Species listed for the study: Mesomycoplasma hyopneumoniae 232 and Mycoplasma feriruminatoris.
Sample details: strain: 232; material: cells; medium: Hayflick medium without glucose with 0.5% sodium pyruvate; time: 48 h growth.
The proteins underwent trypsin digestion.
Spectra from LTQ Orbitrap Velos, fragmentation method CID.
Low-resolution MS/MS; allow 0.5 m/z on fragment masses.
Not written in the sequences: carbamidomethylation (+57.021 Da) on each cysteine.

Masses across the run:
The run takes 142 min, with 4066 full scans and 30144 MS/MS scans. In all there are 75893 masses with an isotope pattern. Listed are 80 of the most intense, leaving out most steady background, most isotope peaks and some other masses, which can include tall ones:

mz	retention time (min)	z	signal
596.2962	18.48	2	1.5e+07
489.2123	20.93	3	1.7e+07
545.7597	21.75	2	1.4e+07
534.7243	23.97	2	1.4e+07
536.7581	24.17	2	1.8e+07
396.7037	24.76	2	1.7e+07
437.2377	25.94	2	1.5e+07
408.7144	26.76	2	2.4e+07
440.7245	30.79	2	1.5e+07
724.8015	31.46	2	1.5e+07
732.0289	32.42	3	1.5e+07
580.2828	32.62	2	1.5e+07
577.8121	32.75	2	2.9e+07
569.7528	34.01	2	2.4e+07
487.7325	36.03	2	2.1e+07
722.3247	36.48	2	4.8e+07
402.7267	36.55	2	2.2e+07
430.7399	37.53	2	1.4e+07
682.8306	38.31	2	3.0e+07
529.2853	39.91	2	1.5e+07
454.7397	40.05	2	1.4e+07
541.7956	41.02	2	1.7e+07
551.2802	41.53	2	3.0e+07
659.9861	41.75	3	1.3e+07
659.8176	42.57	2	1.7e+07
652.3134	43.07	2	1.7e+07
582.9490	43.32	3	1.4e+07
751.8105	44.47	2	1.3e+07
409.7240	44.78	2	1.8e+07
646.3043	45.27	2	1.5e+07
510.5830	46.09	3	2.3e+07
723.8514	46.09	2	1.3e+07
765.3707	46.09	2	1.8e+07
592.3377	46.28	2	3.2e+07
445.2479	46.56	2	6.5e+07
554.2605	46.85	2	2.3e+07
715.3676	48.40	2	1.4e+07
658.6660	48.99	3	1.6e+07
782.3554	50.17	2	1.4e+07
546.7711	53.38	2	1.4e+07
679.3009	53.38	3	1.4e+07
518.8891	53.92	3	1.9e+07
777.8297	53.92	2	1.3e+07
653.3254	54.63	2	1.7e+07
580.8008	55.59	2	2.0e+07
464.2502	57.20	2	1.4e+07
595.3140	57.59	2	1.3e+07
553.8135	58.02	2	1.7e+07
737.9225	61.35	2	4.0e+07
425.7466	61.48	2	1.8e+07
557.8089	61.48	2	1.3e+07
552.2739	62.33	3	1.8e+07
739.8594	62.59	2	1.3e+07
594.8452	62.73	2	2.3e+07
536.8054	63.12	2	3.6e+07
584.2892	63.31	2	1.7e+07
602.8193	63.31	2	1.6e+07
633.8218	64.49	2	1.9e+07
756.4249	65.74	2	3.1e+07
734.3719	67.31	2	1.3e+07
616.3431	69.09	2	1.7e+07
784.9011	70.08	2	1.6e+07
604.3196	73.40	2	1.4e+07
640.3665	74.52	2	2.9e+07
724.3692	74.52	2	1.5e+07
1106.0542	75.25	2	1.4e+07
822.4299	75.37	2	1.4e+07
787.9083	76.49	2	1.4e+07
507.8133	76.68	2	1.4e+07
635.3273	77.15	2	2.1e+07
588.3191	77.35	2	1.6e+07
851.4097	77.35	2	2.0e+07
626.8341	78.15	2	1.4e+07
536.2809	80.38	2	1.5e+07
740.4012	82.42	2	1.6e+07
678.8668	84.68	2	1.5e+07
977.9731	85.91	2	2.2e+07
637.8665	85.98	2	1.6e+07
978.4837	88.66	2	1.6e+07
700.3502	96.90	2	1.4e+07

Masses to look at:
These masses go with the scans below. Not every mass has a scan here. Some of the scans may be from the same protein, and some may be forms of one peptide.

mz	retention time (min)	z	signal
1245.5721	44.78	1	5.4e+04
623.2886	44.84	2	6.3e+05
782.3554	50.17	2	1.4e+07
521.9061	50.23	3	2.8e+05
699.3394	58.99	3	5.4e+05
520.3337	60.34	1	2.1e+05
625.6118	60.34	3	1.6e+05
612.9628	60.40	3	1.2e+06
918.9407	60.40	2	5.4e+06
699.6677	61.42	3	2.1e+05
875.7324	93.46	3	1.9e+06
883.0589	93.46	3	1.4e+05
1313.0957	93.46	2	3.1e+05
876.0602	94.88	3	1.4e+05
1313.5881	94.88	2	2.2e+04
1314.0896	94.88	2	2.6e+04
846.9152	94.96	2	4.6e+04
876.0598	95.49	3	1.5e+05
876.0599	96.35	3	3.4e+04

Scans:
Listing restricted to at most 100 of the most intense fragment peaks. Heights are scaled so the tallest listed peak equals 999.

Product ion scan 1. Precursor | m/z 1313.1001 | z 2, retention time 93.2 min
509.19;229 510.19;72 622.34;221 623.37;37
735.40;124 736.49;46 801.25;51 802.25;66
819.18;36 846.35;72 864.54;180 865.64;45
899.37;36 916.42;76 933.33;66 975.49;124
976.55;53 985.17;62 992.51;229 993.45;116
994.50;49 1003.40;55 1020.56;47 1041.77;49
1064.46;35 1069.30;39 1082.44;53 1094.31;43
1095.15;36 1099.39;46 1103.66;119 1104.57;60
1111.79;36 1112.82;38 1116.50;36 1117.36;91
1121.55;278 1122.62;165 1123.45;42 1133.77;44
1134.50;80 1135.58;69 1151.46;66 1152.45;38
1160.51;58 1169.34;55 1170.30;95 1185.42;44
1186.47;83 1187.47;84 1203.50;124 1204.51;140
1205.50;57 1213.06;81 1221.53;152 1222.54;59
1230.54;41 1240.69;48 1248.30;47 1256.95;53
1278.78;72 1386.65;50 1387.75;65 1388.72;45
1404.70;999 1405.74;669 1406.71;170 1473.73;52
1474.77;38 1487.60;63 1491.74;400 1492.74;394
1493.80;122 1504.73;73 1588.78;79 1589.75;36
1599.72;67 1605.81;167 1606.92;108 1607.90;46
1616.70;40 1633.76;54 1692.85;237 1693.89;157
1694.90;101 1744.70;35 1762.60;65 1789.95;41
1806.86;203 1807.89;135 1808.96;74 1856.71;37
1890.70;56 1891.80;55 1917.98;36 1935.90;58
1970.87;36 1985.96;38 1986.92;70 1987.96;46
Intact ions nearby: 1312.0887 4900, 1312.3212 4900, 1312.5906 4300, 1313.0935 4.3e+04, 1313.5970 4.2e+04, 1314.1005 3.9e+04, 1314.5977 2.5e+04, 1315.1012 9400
Top candidate: NSSNSGGSQNSNSPWEQEIISQFK
Conf.: 0.99
Next best: none
Protein: Uncharacterized protein (mhp493, Q600G2, Mesomycoplasma hyopneumoniae)
Identified fragments: y4 at 509.19, y5 at 622.34, y6 at 735.40, y7 at 864.54, y8 at 992.51, y9 at 1121.55, y11 at 1404.70, y12 at 1491.74, y13 at 1605.81, y14 at 1692.85, y15 at 1806.86, b9 at 819.18, b10 at 933.33, b12 at 1134.50, b13 at 1221.53, b15 at 1504.73, b16 at 1633.76, b18 at 1890.70, y8-17 at 975.49, y11-18 at 1386.65, y11-17 at 1387.75, y12-18 at 1473.73, y13-17 at 1588.78, y16-17 at 1917.98, b9-18 at 801.25, b9-17 at 802.25, b10-17 at 916.42, b11-17 at 1003.40, b12-18 at 1116.50, b12-17 at 1117.36, b13-17 at 1204.51, b15-17 at 1487.60, b16-17 at 1616.70, b17-17 at 1744.70, y9-18 or y20-17^2 at 1103.66, b13-18 or y22-18^2 at 1203.50, y4 13C at 510.19, y5 13C at 623.37, y6 13C at 736.49, y7 13C at 865.64, y8-17 13C at 976.55, y8 13C at 993.45, y9 13C at 1122.62, b12 13C at 1135.58, b13-17 13C at 1205.50, b13 13C at 1222.54, y11-17 13C at 1388.72, y11 13C at 1405.74, y12 13C at 1492.74, y13-17 13C at 1589.75, y13 13C at 1606.92, y14 13C at 1693.89, y15 13C at 1807.89, b18 13C at 1891.80

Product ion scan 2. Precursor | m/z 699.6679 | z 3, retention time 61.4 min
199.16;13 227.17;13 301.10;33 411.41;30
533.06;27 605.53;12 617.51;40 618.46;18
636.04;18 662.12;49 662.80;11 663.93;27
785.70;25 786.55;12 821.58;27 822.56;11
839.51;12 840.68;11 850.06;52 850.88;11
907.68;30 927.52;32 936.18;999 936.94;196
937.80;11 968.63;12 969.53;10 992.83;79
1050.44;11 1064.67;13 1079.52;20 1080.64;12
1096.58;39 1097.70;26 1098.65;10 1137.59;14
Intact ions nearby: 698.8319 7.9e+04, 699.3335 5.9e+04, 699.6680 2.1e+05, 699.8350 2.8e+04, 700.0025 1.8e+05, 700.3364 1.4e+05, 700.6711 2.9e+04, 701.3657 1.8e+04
Top candidate: IIGDENEFDQ(deam)NNRLQYK
Conf.: 0.80
Next best: IIGDENEFDQN(deam)NRLQYK (0.10)
The peaks do not settle the modification site.
Protein: Uncharacterized protein (mhp493, Q600G2, Mesomycoplasma hyopneumoniae)
Identified fragments (top candidate): y6 at 821.58, y6^2 at 411.41, y8 at 1064.67, y8^2 at 533.06, y10^2 at 663.93, y12^2 at 785.70, y13^2 at 850.06, y14^2 at 907.68, y15^2 at 936.18, y16^2 at 992.83, y16^3 at 662.12, y6 13C at 822.56

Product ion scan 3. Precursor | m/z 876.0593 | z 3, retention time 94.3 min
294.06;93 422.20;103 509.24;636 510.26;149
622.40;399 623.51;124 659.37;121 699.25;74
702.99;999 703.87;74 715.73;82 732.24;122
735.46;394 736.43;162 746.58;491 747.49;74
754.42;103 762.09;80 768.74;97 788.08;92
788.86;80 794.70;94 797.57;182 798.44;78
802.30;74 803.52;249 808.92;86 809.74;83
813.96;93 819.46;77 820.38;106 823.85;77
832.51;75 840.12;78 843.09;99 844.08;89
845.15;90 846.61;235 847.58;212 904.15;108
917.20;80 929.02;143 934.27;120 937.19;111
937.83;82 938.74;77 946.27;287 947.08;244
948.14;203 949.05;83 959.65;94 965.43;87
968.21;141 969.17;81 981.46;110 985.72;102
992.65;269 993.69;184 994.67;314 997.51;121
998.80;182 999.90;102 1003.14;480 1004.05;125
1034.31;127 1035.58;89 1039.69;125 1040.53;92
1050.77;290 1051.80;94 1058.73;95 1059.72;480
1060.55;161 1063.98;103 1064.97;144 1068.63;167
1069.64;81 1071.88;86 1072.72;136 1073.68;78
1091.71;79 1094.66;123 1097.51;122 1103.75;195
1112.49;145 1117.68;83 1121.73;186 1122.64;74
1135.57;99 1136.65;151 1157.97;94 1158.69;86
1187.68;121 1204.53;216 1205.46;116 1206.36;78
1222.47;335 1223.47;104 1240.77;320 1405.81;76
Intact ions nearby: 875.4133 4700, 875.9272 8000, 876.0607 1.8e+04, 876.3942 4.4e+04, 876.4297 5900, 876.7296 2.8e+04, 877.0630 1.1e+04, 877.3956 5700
Against scan 1, this peptide measures about 0.97 Da heavier. The peaks in common include that scan's y4, y5, y6, y8 and y9.
Top candidate: N(deam)SSNSGGSQNSNSPWEQEIISQFK
Conf.: 0.55
Next best: NSSNSGGSQN(deam)SNSPWEQEIISQFK (0.15); NSSNSGGSQ(deam)NSNSPWEQEIISQFK (0.10); NSSN(deam)SGGSQNSNSPWEQEIISQFK (0.10)
The peaks do not settle the modification site.
Protein: Uncharacterized protein (mhp493, Q600G2, Mesomycoplasma hyopneumoniae)
Identified fragments (top candidate): y3 at 422.20, y4 at 509.24, y5 at 622.40, y6 at 735.46, y8 at 992.65, y9 at 1121.73, y11^2 at 702.99, y12^2 at 746.58, y13^2 at 803.52, y15^2 at 904.15, y16^2 at 968.21, y19^2 at 1068.63, b9 at 820.38, b13 at 1222.47, b19^2 at 1003.14, b20^2 at 1059.72, b23^2 at 1240.77, b9-18 at 802.30, y4 13C at 510.26, y5 13C at 623.51, y6 13C at 736.43, y8 13C at 993.69, y9 13C at 1122.64, b13 13C at 1223.47

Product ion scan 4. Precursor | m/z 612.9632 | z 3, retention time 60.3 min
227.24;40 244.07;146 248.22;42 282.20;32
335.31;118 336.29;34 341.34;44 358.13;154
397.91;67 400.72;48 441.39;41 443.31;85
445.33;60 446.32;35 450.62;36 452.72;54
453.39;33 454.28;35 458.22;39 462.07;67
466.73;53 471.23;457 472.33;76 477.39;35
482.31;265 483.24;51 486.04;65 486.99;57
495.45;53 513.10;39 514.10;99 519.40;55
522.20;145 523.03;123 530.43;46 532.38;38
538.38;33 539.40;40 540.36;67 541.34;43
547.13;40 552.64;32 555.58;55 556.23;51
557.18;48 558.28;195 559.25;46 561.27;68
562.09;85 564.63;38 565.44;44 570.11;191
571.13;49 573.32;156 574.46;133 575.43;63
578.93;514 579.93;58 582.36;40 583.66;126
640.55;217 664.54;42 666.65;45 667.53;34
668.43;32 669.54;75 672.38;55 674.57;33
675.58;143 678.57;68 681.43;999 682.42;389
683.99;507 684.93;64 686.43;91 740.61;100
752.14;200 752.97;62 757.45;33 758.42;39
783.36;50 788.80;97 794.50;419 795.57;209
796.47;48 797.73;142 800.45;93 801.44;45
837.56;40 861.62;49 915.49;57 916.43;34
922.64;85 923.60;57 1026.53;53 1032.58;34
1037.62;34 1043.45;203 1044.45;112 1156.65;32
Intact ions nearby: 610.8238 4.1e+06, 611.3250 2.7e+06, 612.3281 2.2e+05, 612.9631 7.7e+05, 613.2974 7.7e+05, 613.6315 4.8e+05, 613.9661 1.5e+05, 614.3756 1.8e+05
Top candidate: DQNLSNQDQLAQFSTK
Conf.: 0.99
Next best: none
Protein: Uncharacterized protein (mhp493, Q600G2, Mesomycoplasma hyopneumoniae)
Identified fragments: y2 at 248.22, y3 at 335.31, y4 at 482.31, y6 at 681.43, y7 at 794.50, y8 at 922.64, y9 at 1037.62, y9^2 at 519.40, y10^2 at 583.66, y11^2 at 640.55, y12^2 at 683.99, y13^2 at 740.61, y14^2 at 797.73, b2 at 244.07, b3 at 358.13, b4 at 471.23, b5 at 558.28, b6 at 672.38, b7 at 800.45, b8 at 915.49, b9 at 1043.45, b9^2 at 522.20, b10 at 1156.65, b10^2 at 578.93, b13^2 at 752.14, b7-17 at 783.36, b4 13C at 472.33, y4 13C at 483.24, b5 13C at 559.25, y6 13C at 682.42, b7 13C at 801.44, b8 13C at 916.43, y8 13C at 923.60, b9 13C at 1044.45

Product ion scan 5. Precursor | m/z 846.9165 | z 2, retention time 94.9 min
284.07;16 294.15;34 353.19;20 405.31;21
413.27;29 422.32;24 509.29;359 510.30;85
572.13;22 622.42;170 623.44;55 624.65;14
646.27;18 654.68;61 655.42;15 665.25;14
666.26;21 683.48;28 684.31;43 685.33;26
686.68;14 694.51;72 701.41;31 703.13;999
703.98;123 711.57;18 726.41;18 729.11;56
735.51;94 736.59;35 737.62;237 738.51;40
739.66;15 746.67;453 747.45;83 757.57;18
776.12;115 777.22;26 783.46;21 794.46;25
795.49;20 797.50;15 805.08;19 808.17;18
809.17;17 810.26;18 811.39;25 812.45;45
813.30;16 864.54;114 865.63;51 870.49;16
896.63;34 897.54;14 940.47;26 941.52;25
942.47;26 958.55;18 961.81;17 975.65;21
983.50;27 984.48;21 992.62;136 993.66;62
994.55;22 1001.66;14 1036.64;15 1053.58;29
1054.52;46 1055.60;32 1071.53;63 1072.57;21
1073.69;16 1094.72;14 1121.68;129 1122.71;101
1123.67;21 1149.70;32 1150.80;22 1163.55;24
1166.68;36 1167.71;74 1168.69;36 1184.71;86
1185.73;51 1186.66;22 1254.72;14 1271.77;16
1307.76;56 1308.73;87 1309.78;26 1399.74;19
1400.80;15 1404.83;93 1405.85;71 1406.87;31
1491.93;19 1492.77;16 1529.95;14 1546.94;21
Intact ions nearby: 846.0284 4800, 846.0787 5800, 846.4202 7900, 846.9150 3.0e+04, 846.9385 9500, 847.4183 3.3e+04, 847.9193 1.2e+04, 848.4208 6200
Relative to scan 1, the neutral mass is about 932.37 Da lighter. The peaks in common include that scan's y4, y5, y6, y7, y8, y9 and y11. Shifted by that mass: that scan's b16 to 701.41 (b6 here).
Top candidate: SNSPWEQEIISQFK
Conf.: 0.99
Next best: none
Protein: Uncharacterized protein (mhp493, Q600G2, Mesomycoplasma hyopneumoniae)
Identified fragments: y2 at 294.15, y3 at 422.32, y4 at 509.29, y5 at 622.42, y6 at 735.51, y7 at 864.54, y8 at 992.62, y9 at 1121.68, y10 at 1307.76, y11 at 1404.83, y11^2 at 703.13, y12^2 at 746.67, b6 at 701.41, b9 at 1071.53, b10 at 1184.71, b12 at 1399.74, y3-17 at 405.31, y8-17 at 975.65, y12-18^2 at 737.62, b6-18 at 683.48, b6-17 at 684.31, b7-18 at 811.39, b7-17 at 812.45, b8-18 at 940.47, b9-18 at 1053.58, b9-17 at 1054.52, b10-18 at 1166.68, b10-17 at 1167.71, y4 13C at 510.30, y5 13C at 623.44, y6 13C at 736.59, b7-17 13C at 813.30, y7 13C at 865.63, y8 13C at 993.66, b9-17 13C at 1055.60, b9 13C at 1072.57, y9 13C at 1122.71, b10-17 13C at 1168.69, b10 13C at 1185.73, b12 13C at 1400.80, y11 13C at 1405.85

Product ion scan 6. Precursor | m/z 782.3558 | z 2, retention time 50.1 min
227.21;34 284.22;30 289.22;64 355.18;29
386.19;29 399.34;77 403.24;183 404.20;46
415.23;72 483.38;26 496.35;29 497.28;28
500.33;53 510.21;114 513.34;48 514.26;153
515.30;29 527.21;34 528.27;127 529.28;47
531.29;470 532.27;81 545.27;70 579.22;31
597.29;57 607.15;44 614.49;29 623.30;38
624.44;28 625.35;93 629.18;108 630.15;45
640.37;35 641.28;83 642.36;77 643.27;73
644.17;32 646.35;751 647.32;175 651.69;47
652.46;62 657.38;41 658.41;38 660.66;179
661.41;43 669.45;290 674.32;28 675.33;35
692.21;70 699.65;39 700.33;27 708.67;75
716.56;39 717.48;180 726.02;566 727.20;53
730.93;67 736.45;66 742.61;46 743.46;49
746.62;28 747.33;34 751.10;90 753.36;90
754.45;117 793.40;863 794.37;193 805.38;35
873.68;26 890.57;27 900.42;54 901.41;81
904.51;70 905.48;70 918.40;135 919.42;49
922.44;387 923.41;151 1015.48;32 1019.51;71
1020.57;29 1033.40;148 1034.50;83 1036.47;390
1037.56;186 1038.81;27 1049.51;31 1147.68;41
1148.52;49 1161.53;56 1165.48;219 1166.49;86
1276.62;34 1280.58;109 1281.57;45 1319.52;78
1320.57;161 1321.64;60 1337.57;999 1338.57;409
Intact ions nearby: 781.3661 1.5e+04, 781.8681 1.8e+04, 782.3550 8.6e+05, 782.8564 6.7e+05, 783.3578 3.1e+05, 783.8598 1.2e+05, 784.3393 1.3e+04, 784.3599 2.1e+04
Top candidate: IIGDENEFDQNNR
Conf.: 0.99
Next best: none
Protein: Uncharacterized protein (mhp493, Q600G2, Mesomycoplasma hyopneumoniae)
Identified fragments: y2 at 289.22, y3 at 403.24, y4 at 531.29, y5 at 646.35, y6 at 793.40, y7 at 922.44, y8 at 1036.47, y9 at 1165.48, y10 at 1280.58, y11 at 1337.57, y11^2 at 669.45, y12^2 at 726.02, b2 at 227.21, b3 at 284.22, b4 at 399.34, b5 at 528.27, b6 at 642.36, b8 at 918.40, b9 at 1033.40, b10 at 1161.53, y3-17 at 386.19, y4-18 at 513.34, y4-17 at 514.26, y7-18 at 904.51, y7-17 at 905.48, y8-17 at 1019.51, y9-17 at 1148.52, y11-18 at 1319.52, y11-17 at 1320.57, b5-18 at 510.21, b6-17 at 625.35, b7-18 at 753.36, b7-17 at 754.45, b8-18 at 900.42, b8-17 at 901.41, b9-18 at 1015.48, a5 at 500.33, y3 13C at 404.20, y4-17 13C at 515.30, b5 13C at 529.28, y4 13C at 532.27, y5 13C at 647.32, y6 13C at 794.37, b8 13C at 919.42, y7 13C at 923.41, y8-17 13C at 1020.57, b9 13C at 1034.50, y8 13C at 1037.56, y9 13C at 1166.49, y10 13C at 1281.57, y11-17 13C at 1321.64, y11 13C at 1338.57

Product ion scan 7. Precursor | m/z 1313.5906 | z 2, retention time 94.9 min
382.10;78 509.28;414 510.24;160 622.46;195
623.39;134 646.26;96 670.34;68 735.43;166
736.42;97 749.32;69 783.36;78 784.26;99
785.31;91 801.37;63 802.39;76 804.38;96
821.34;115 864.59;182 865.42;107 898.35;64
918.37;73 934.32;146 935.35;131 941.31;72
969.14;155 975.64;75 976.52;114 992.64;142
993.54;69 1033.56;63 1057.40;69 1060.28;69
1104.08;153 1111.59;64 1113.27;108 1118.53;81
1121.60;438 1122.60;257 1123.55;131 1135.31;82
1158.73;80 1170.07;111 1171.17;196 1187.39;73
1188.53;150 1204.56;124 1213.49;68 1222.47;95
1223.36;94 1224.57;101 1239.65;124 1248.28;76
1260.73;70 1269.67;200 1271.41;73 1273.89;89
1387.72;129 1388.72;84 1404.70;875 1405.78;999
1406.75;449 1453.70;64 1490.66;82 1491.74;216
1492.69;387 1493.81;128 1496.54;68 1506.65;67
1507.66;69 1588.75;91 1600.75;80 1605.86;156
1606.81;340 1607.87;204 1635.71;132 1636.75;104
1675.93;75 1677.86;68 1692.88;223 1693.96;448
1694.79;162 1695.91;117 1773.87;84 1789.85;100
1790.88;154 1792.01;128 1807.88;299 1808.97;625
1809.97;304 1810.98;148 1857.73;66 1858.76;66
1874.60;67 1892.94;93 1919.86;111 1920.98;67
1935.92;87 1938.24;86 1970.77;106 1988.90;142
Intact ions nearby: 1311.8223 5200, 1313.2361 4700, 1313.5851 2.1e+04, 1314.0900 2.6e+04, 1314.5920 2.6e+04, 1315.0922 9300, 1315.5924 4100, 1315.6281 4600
Relative to scan 1, the neutral mass is about 0.98 Da heavier. Recurring here: scan 1's y6, y7, y8, y9, y11, y12, y13 and y14.
Top candidate: NSSNSGGSQN(deam)SNSPWEQEIISQFK
Conf.: 0.90
Next best: NSSNSGGSQNSN(deam)SPWEQEIISQFK (0.05)
The peaks do not settle the modification site.
Protein: Uncharacterized protein (mhp493, Q600G2, Mesomycoplasma hyopneumoniae)
Identified fragments (top candidate): y4 at 509.28, y5 at 622.46, y6 at 735.43, y7 at 864.59, y8 at 992.64, y9 at 1121.60, y11 at 1404.70, y12 at 1491.74, y13 at 1605.86, y14 at 1692.88, y15 at 1807.88, y16 at 1935.92, b10 at 934.32, b12 at 1135.31, b13 at 1222.47, y8-17 at 975.64, y11-17 at 1387.72, y13-17 at 1588.75, y14-17 at 1675.93, y15-18 at 1789.85, y15-17 at 1790.88, b9-18 at 801.37, b9-17 at 802.39, b18-17 at 1874.60, y4 13C at 510.24, y6 13C at 736.42, y7 13C at 865.42, y9 13C at 1122.60, y11-17 13C at 1388.72, y15-17 13C at 1792.01

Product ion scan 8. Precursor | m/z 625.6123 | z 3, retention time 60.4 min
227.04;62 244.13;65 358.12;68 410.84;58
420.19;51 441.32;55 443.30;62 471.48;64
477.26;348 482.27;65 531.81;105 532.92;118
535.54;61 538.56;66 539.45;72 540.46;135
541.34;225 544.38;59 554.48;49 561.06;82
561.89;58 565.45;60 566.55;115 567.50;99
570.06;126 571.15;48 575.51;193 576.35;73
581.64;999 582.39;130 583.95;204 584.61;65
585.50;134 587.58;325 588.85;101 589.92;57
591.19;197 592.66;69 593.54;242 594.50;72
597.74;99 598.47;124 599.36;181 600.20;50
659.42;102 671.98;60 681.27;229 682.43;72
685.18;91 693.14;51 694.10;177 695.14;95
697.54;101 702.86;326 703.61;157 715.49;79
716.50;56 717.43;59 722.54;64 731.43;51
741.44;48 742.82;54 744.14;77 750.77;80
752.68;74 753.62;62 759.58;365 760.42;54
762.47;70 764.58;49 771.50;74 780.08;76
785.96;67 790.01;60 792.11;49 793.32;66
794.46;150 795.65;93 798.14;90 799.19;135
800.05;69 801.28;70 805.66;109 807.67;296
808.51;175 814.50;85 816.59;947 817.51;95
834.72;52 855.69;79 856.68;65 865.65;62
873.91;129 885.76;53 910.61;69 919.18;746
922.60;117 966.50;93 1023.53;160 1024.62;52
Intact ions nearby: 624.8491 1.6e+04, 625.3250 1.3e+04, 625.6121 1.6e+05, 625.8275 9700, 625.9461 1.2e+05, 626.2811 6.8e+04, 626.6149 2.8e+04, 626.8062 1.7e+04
Compared with scan 4, the neutral mass is about 37.95 Da heavier. Recurring here: that scan's b2, b3, y4, y6, y7 and y8. Moved by the same mass, divided by the ion's charge: that scan's b10^2 to 597.74, y11^2 to 659.42, y12^2 to 702.86, y13^2 to 759.58, y14^2 to 816.59.
Top candidate: DQNLSNQDQLAQFSTK with a calcium ion in place of two protons (+37.947 Da) (unlocalised)
Conf.: 0.90
Next best: none
Protein: Uncharacterized protein (mhp493, Q600G2, Mesomycoplasma hyopneumoniae)
Identified fragments: y4 at 482.27, y6 at 681.27, y7 at 794.46, y8 at 922.60, y11^2 at 659.42, y12^2 at 702.86, y13^2 at 759.58, y14^2 at 816.59, b2 at 244.13, b3 at 358.12, b8^2 at 477.26, b10^2 at 597.74, b12^2 at 697.54, b14^2 at 814.50, b10-18^2 at 588.85, b9^2 or b5-17 at 541.34, y6 13C at 682.43, y7 13C at 795.65

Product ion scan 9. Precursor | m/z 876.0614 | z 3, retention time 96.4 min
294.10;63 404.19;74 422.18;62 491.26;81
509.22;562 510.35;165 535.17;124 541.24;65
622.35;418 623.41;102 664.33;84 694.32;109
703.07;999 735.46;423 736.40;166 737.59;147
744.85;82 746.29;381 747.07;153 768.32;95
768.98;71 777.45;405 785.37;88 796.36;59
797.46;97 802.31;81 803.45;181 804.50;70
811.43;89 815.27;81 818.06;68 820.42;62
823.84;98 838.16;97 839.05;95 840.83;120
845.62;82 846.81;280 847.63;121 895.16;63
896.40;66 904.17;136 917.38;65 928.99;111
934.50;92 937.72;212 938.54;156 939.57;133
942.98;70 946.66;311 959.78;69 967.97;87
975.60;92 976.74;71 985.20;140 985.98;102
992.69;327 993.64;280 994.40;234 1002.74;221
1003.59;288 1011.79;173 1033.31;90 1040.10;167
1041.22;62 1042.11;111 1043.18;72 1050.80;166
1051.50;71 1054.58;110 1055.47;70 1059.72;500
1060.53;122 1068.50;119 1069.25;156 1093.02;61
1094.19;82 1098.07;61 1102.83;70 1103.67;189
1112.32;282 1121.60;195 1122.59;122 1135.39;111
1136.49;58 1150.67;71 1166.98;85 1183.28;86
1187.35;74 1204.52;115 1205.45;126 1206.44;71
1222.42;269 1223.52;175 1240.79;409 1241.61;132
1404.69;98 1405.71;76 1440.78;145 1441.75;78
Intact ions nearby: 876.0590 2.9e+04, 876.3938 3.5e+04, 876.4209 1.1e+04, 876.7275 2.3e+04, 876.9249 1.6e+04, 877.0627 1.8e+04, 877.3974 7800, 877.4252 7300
Same neutral mass as scan 7, in a different charge state. A modification may sit on another residue here, which would move the fragments between the two sites. Shared peaks include scan 7's b12, b13, y4, y5, y6, y8, y9 and y11.
Top candidate: N(deam)SSNSGGSQNSNSPWEQEIISQFK
Conf.: 0.75
Next best: NSSN(deam)SGGSQNSNSPWEQEIISQFK (0.20)
The peaks do not settle the modification site.
Protein: Uncharacterized protein (mhp493, Q600G2, Mesomycoplasma hyopneumoniae)
Identified fragments (top candidate): y2 at 294.10, y3 at 422.18, y4 at 509.22, y5 at 622.35, y6 at 735.46, y8 at 992.69, y9 at 1121.60, y11 at 1404.69, y11^2 at 703.07, y12^2 at 746.29, y13^2 at 803.45, y14^2 at 846.81, y15^2 at 904.17, y16^2 at 967.97, y17^2 at 1011.79, y18^2 at 1040.10, y19^2 at 1068.50, y20^2 at 1112.32, b9 at 820.42, b10 at 934.50, b12 at 1135.39, b13 at 1222.42, b16^2 at 818.06, b18^2 at 946.66, b20^2 at 1059.72, b22^2 at 1166.98, b23^2 at 1240.79, b9-18 at 802.31, b10-17 at 917.38, b21-18^2 at 1094.19, b5 or y4-18 at 491.26, y4 13C at 510.35, y5 13C at 623.41, y6 13C at 736.40, y9 13C at 1122.59, b12 13C at 1136.49, b13 13C at 1223.52, y11 13C at 1405.71

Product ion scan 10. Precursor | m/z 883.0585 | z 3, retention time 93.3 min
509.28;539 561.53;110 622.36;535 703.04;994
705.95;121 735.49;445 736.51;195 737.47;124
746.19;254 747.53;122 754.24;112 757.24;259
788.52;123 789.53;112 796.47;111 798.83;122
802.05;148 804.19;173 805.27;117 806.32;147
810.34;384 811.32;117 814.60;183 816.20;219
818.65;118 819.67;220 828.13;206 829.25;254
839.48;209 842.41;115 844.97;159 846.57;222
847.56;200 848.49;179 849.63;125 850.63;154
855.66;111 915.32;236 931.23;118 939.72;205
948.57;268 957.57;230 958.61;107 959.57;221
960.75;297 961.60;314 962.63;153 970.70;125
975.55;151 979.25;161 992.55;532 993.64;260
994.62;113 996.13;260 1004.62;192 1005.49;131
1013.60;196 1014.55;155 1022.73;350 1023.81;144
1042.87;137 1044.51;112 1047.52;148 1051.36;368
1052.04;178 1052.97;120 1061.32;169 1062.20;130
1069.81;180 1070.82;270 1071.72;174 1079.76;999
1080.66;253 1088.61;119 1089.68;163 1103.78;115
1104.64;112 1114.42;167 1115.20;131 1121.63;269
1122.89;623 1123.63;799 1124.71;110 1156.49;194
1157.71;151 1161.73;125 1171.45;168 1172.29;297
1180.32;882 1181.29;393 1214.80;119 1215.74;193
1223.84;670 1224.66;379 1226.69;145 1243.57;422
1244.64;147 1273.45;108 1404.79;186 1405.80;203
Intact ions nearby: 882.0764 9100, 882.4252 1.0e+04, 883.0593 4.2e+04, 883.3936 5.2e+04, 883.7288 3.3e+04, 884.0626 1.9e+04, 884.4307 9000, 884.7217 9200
Top candidate: unknown

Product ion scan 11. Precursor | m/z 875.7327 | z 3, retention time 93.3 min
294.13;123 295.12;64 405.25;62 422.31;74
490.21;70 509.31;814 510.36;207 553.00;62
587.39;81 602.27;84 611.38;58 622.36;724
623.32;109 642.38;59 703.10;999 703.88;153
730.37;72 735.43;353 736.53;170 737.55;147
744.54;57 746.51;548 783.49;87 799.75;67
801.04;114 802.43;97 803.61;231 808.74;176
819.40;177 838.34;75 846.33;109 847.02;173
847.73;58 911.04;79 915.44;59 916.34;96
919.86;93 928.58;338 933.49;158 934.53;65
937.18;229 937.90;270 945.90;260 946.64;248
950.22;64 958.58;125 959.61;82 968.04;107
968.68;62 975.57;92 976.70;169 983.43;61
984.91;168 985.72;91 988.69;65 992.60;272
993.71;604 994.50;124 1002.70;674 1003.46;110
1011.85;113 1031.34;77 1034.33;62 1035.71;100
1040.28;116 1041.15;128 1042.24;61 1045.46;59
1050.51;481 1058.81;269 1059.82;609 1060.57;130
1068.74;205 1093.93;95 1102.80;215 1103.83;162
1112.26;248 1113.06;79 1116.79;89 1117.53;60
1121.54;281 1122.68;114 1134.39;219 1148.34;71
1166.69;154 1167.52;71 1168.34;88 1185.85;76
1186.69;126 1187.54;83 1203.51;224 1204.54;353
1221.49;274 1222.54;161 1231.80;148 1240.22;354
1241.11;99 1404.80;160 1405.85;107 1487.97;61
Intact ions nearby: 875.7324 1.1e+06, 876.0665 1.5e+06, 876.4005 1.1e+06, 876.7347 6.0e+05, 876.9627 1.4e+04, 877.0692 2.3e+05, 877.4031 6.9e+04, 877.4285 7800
Same neutral mass as scan 1, at another charge and at about the same time. The peaks in common include that scan's b12, b13, y4, y5, y6, y8, y9 and y11.
Top candidate: NSSNSGGSQNSNSPWEQEIISQFK
Conf.: 0.99
Next best: none
Protein: Uncharacterized protein (mhp493, Q600G2, Mesomycoplasma hyopneumoniae)
Identified fragments: y2 at 294.13, y3 at 422.31, y4 at 509.31, y5 at 622.36, y6 at 735.43, y8 at 992.60, y9 at 1121.54, y11 at 1404.80, y11^2 at 703.10, y12^2 at 746.51, y13^2 at 803.61, y14^2 at 847.02, y16^2 at 968.04, y18^2 at 1040.28, y19^2 at 1068.74, y20^2 at 1112.26, b5 at 490.21, b9 at 819.40, b10 at 933.49, b12 at 1134.39, b13 at 1221.49, b13^2 at 611.38, b18^2 at 945.90, b19^2 at 1002.70, b22^2 at 1166.69, b23^2 at 1240.22, y3-17 at 405.25, y8-17 at 975.57, b10-18 at 915.44, b10-17 at 916.34, b13-18^2 at 602.27, b19-18^2 at 993.71, b13-18 or y22-18^2 at 1203.51, y4 13C at 510.36, y5 13C at 623.32, y6 13C at 736.53, b10 13C at 934.53, y9 13C at 1122.68, b13 13C at 1222.54, y11 13C at 1405.85

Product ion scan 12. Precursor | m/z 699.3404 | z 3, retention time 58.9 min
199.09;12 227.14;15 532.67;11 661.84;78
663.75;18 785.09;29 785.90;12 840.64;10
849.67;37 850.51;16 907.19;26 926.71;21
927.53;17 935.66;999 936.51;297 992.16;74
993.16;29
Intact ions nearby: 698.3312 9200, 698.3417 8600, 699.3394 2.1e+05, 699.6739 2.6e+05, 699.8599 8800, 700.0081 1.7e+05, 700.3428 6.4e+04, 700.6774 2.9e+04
Top candidate: IIGDENEFDQNNRLQYK
Conf.: 0.99
Next best: none
Protein: Uncharacterized protein (mhp493, Q600G2, Mesomycoplasma hyopneumoniae)
Identified fragments: y12^2 at 785.09, y13^2 at 849.67, y14^2 at 907.19, y16^2 at 992.16, y16^3 at 661.84, b2 at 227.14, y15^2 or y7 at 935.66

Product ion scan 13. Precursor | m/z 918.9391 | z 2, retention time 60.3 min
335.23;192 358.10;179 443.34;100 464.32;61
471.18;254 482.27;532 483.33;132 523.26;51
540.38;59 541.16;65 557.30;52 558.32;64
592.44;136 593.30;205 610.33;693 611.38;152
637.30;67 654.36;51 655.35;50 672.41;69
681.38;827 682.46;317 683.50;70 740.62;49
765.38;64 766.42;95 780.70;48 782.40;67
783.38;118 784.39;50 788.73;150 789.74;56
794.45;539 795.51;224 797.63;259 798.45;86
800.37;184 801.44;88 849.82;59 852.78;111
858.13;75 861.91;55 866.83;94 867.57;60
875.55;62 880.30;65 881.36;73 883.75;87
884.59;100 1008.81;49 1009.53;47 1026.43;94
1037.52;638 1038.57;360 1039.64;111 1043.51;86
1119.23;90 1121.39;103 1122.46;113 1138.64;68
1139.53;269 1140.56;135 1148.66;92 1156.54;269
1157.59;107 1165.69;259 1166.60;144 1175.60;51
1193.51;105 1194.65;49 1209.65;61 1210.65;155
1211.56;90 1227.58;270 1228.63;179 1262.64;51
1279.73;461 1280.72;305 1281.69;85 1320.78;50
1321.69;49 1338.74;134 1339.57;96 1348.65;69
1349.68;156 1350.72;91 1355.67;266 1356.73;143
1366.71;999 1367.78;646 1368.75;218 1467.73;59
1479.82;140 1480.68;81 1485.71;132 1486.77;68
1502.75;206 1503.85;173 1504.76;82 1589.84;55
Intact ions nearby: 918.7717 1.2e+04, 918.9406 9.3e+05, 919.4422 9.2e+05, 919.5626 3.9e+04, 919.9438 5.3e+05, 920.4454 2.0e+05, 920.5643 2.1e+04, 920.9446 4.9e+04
Same neutral mass as scan 4, at another charge and at about the same time. The peaks in common include scan 4's b10, y3, y4, y6, y7, y9, y13^2 and y14^2.
Top candidate: DQNLSNQDQLAQFSTK
Conf.: 0.99
Next best: none
Protein: Uncharacterized protein (mhp493, Q600G2, Mesomycoplasma hyopneumoniae)
Identified fragments: y3 at 335.23, y4 at 482.27, y5 at 610.33, y6 at 681.38, y7 at 794.45, y9 at 1037.52, y10 at 1165.69, y11 at 1279.73, y12 at 1366.71, y13 at 1479.82, y13^2 at 740.62, y14^2 at 797.63, b3 at 358.10, b4 at 471.18, b5 at 558.32, b6 at 672.41, b7 at 800.37, b9 at 1043.51, b10 at 1156.54, b11 at 1227.58, b12 at 1355.67, b13 at 1502.75, b14 at 1589.84, y4-18 at 464.32, y5-17 at 593.30, y11-17 at 1262.64, y12-18 at 1348.65, y12-17 at 1349.68, b5-18 at 540.38, b5-17 at 541.16, b6-18 at 654.36, b7-18 at 782.40, b7-17 at 783.38, b9-17 at 1026.43, b10-18 at 1138.64, b10-17 at 1139.53, b11-18 at 1209.65, b11-17 at 1210.65, b13-17 at 1485.71, y4 13C at 483.33, y5 13C at 611.38, y6 13C at 682.46, b7-17 13C at 784.39, y7 13C at 795.51, b7 13C at 801.44, y9 13C at 1038.57, b10-17 13C at 1140.56, b10 13C at 1157.59, y10 13C at 1166.60, b11-17 13C at 1211.56, b11 13C at 1228.63, y11 13C at 1280.72, y12-17 13C at 1350.72, b12 13C at 1356.73, y12 13C at 1367.78, y13 13C at 1480.68, b13-17 13C at 1486.77, b13 13C at 1503.85

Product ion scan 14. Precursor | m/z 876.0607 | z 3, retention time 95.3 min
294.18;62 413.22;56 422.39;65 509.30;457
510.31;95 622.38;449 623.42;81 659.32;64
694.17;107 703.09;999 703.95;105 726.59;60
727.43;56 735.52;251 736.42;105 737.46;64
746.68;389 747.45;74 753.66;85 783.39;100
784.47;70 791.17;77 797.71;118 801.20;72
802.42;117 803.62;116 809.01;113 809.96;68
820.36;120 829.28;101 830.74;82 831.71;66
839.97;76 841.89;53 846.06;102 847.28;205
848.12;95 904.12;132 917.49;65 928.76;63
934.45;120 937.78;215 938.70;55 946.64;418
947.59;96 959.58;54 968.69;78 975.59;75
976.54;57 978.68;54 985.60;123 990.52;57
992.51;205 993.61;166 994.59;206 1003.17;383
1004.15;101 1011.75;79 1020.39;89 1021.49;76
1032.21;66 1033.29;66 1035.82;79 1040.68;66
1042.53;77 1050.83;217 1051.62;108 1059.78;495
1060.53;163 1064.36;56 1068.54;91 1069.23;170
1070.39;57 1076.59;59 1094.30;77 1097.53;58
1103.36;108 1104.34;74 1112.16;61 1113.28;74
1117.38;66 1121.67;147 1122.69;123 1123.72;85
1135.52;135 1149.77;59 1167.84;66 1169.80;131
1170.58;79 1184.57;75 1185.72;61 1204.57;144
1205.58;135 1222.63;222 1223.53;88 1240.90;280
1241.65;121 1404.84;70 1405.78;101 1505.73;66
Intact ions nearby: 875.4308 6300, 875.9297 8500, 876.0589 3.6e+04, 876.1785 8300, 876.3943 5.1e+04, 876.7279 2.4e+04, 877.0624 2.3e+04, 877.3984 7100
Same neutral mass as scan 7, in a different charge state and at about the same time. A modification may sit on another residue here, which would move the fragments between the two sites. The peaks in common include that scan's b12, b13, y4, y5, y6, y8, y9 and y11.
Top candidate: N(deam)SSNSGGSQNSNSPWEQEIISQFK
Conf.: 0.55
Next best: NSSN(deam)SGGSQNSNSPWEQEIISQFK (0.15); NSSNSGGSQ(deam)NSNSPWEQEIISQFK (0.15); NSSNSGGSQN(deam)SNSPWEQEIISQFK (0.05)
The peaks do not settle the modification site.
Protein: Uncharacterized protein (mhp493, Q600G2, Mesomycoplasma hyopneumoniae)
Identified fragments (top candidate): y2 at 294.18, y3 at 422.39, y4 at 509.30, y5 at 622.38, y6 at 735.52, y8 at 992.51, y9 at 1121.67, y11 at 1404.84, y11^2 at 703.09, y12^2 at 746.68, y14^2 at 847.28, y15^2 at 904.12, y17^2 at 1011.75, y19^2 at 1068.54, y20^2 at 1112.16, b9 at 820.36, b10 at 934.45, b12 at 1135.52, b13 at 1222.63, b15 at 1505.73, b15^2 at 753.66, b18^2 at 946.64, b19^2 at 1003.17, b20^2 at 1059.78, b23^2 at 1240.90, y8-17 at 975.59, b9-18 at 802.42, b10-17 at 917.49, b16-18^2 at 809.01, b21^2 or y20-18^2 at 1103.36, y4 13C at 510.31, y5 13C at 623.42, y6 13C at 736.42, y8-17 13C at 976.54, y8 13C at 993.61, y9 13C at 1122.69, b13 13C at 1223.53

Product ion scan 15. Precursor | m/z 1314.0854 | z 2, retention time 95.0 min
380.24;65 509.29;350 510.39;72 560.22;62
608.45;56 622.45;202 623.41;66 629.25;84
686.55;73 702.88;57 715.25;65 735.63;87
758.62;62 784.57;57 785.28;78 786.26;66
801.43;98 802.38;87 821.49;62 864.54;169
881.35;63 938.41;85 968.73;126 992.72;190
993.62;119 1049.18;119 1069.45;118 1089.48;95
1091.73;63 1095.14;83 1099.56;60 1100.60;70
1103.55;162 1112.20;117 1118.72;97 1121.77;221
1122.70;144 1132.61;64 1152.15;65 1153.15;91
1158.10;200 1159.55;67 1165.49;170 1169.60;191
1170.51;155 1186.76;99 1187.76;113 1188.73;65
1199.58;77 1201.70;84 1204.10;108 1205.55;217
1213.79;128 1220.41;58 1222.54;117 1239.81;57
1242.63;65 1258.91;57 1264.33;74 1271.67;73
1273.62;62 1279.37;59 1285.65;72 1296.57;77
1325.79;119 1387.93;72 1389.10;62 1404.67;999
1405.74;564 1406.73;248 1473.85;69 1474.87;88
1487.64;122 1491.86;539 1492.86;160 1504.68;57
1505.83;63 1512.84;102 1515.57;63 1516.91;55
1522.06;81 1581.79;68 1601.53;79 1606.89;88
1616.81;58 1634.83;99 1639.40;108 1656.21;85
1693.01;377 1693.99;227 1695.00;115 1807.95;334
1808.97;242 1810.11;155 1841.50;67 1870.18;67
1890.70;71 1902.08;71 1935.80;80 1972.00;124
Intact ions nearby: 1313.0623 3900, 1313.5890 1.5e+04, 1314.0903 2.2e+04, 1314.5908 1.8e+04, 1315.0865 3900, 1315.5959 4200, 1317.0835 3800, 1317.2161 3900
Relative to scan 7, this peptide measures about 0.99 Da heavier. The peaks in common include that scan's b13, y4, y5, y6, y7 and y15.
Top candidate: N(deam)SSNSGGSQNSNSPWEQ(deam)EIISQFK
Conf.: 0.60
Next best: NSSN(deam)SGGSQNSNSPWEQ(deam)EIISQFK (0.10); N(deam)SSNSGGSQNSNSPWEQEIISQFK picked at isotope +1 (0.10); NSSNSGGSQN(deam)SNSPWEQ(deam)EIISQFK (0.10)
Protein: Uncharacterized protein (mhp493, Q600G2, Mesomycoplasma hyopneumoniae)
Identified fragments (top candidate): y4 at 509.29, y5 at 622.45, y6 at 735.63, y7 at 864.54, y8 at 993.62, y12 at 1492.86, y13 at 1606.89, y15 at 1807.95, y16^2 at 968.73, y21^2 at 1169.60, b13 at 1222.54, b16 at 1634.83, y12-18 at 1474.87, y22-18^2 at 1204.10, b13-17 at 1205.55, b15-18 at 1487.64, b16-18 at 1616.81, y4 13C at 510.39, y5 13C at 623.41, y15 13C at 1808.97

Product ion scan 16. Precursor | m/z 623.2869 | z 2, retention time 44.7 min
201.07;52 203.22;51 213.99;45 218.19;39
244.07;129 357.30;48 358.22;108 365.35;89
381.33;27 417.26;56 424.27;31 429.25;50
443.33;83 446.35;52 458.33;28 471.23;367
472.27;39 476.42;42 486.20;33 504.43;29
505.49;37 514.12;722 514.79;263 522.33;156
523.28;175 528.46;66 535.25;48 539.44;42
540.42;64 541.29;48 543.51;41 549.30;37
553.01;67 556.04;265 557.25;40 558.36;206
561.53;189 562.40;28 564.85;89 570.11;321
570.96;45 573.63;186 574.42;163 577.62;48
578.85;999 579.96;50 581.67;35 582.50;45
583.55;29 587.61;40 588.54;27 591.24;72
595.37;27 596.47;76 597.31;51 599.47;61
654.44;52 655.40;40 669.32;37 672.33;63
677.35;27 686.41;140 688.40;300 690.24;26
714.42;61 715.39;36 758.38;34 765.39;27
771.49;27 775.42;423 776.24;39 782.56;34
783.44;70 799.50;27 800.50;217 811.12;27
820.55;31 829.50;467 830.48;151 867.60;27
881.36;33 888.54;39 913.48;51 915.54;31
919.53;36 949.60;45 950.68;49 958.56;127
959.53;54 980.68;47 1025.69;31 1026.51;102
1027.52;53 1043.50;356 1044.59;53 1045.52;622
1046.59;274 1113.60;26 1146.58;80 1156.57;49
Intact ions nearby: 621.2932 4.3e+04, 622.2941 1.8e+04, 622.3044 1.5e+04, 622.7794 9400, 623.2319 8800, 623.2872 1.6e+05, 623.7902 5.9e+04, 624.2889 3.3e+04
Relative to scan 13, the neutral mass is about 591.30 Da lighter. Recurring here: scan 13's b3, b4, b5, b6, b7, b9 and b10. Shifted by that mass: that scan's y7 to 203.22 (y2 here), y9 to 446.35 (y4 here), y11 to 688.40 (y6 here), y12 to 775.42 (y7 here), y13 to 888.54 (y8 here).
Top candidate: DQNLSNQDQLA
Conf.: 0.99
Next best: none
Protein: Uncharacterized protein (mhp493, Q600G2, Mesomycoplasma hyopneumoniae)
Identified fragments: y2 at 203.22, y4 at 446.35, y6 at 688.40, y7 at 775.42, y8 at 888.54, b2 at 244.07, b3 at 358.22, b4 at 471.23, b5 at 558.36, b6 at 672.33, b7 at 800.50, b8 at 915.54, b9 at 1043.50, b10 at 1156.57, y4-17 at 429.25, y7-17 at 758.38, y10-17 at 1113.60, b6-18 at 654.44, b7-17 at 783.44, b9-17 at 1026.51, a4 at 443.33, b4 13C at 472.27, y7 13C at 776.24, b9-17 13C at 1027.52, b9 13C at 1044.59

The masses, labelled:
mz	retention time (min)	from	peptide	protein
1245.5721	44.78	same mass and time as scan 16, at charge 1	DQNLSNQDQLA	mhp493
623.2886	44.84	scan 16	DQNLSNQDQLA	mhp493
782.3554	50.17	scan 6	IIGDENEFDQNNR	mhp493
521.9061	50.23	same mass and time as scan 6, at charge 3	IIGDENEFDQNNR	mhp493
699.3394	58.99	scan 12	IIGDENEFDQNNRLQYK	mhp493
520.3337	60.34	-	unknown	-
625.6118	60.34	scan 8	DQNLSNQDQLAQFSTK plus a calcium ion in place of two protons (+37.947 Da), site not determined	mhp493
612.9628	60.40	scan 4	DQNLSNQDQLAQFSTK	mhp493
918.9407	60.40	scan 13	DQNLSNQDQLAQFSTK	mhp493
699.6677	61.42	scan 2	IIGDENEFDQ(deam)NNRLQYK (site uncertain)	mhp493
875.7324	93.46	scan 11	NSSNSGGSQNSNSPWEQEIISQFK	mhp493
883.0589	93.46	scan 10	unknown	-
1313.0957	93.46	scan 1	NSSNSGGSQNSNSPWEQEIISQFK	mhp493
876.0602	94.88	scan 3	N(deam)SSNSGGSQNSNSPWEQEIISQFK (site uncertain)	mhp493
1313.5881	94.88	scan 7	NSSNSGGSQN(deam)SNSPWEQEIISQFK (site uncertain)	mhp493
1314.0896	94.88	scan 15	N(deam)SSNSGGSQNSNSPWEQ(deam)EIISQFK (modification uncertain)	mhp493
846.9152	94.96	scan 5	SNSPWEQEIISQFK	mhp493
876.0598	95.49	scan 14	N(deam)SSNSGGSQNSNSPWEQEIISQFK (site uncertain)	mhp493
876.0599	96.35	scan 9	N(deam)SSNSGGSQNSNSPWEQEIISQFK (site uncertain)	mhp493

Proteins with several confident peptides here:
- Scans 1, 2, 3, 4, 5, 6, 7, 8, 9, 11, 12, 13, 14, 15 and 16: 6 peptides of Uncharacterized protein (mhp493, Q600G2, Mesomycoplasma hyopneumoniae). These scans cover residues 767-806 and 811-827 of its 1879 residues.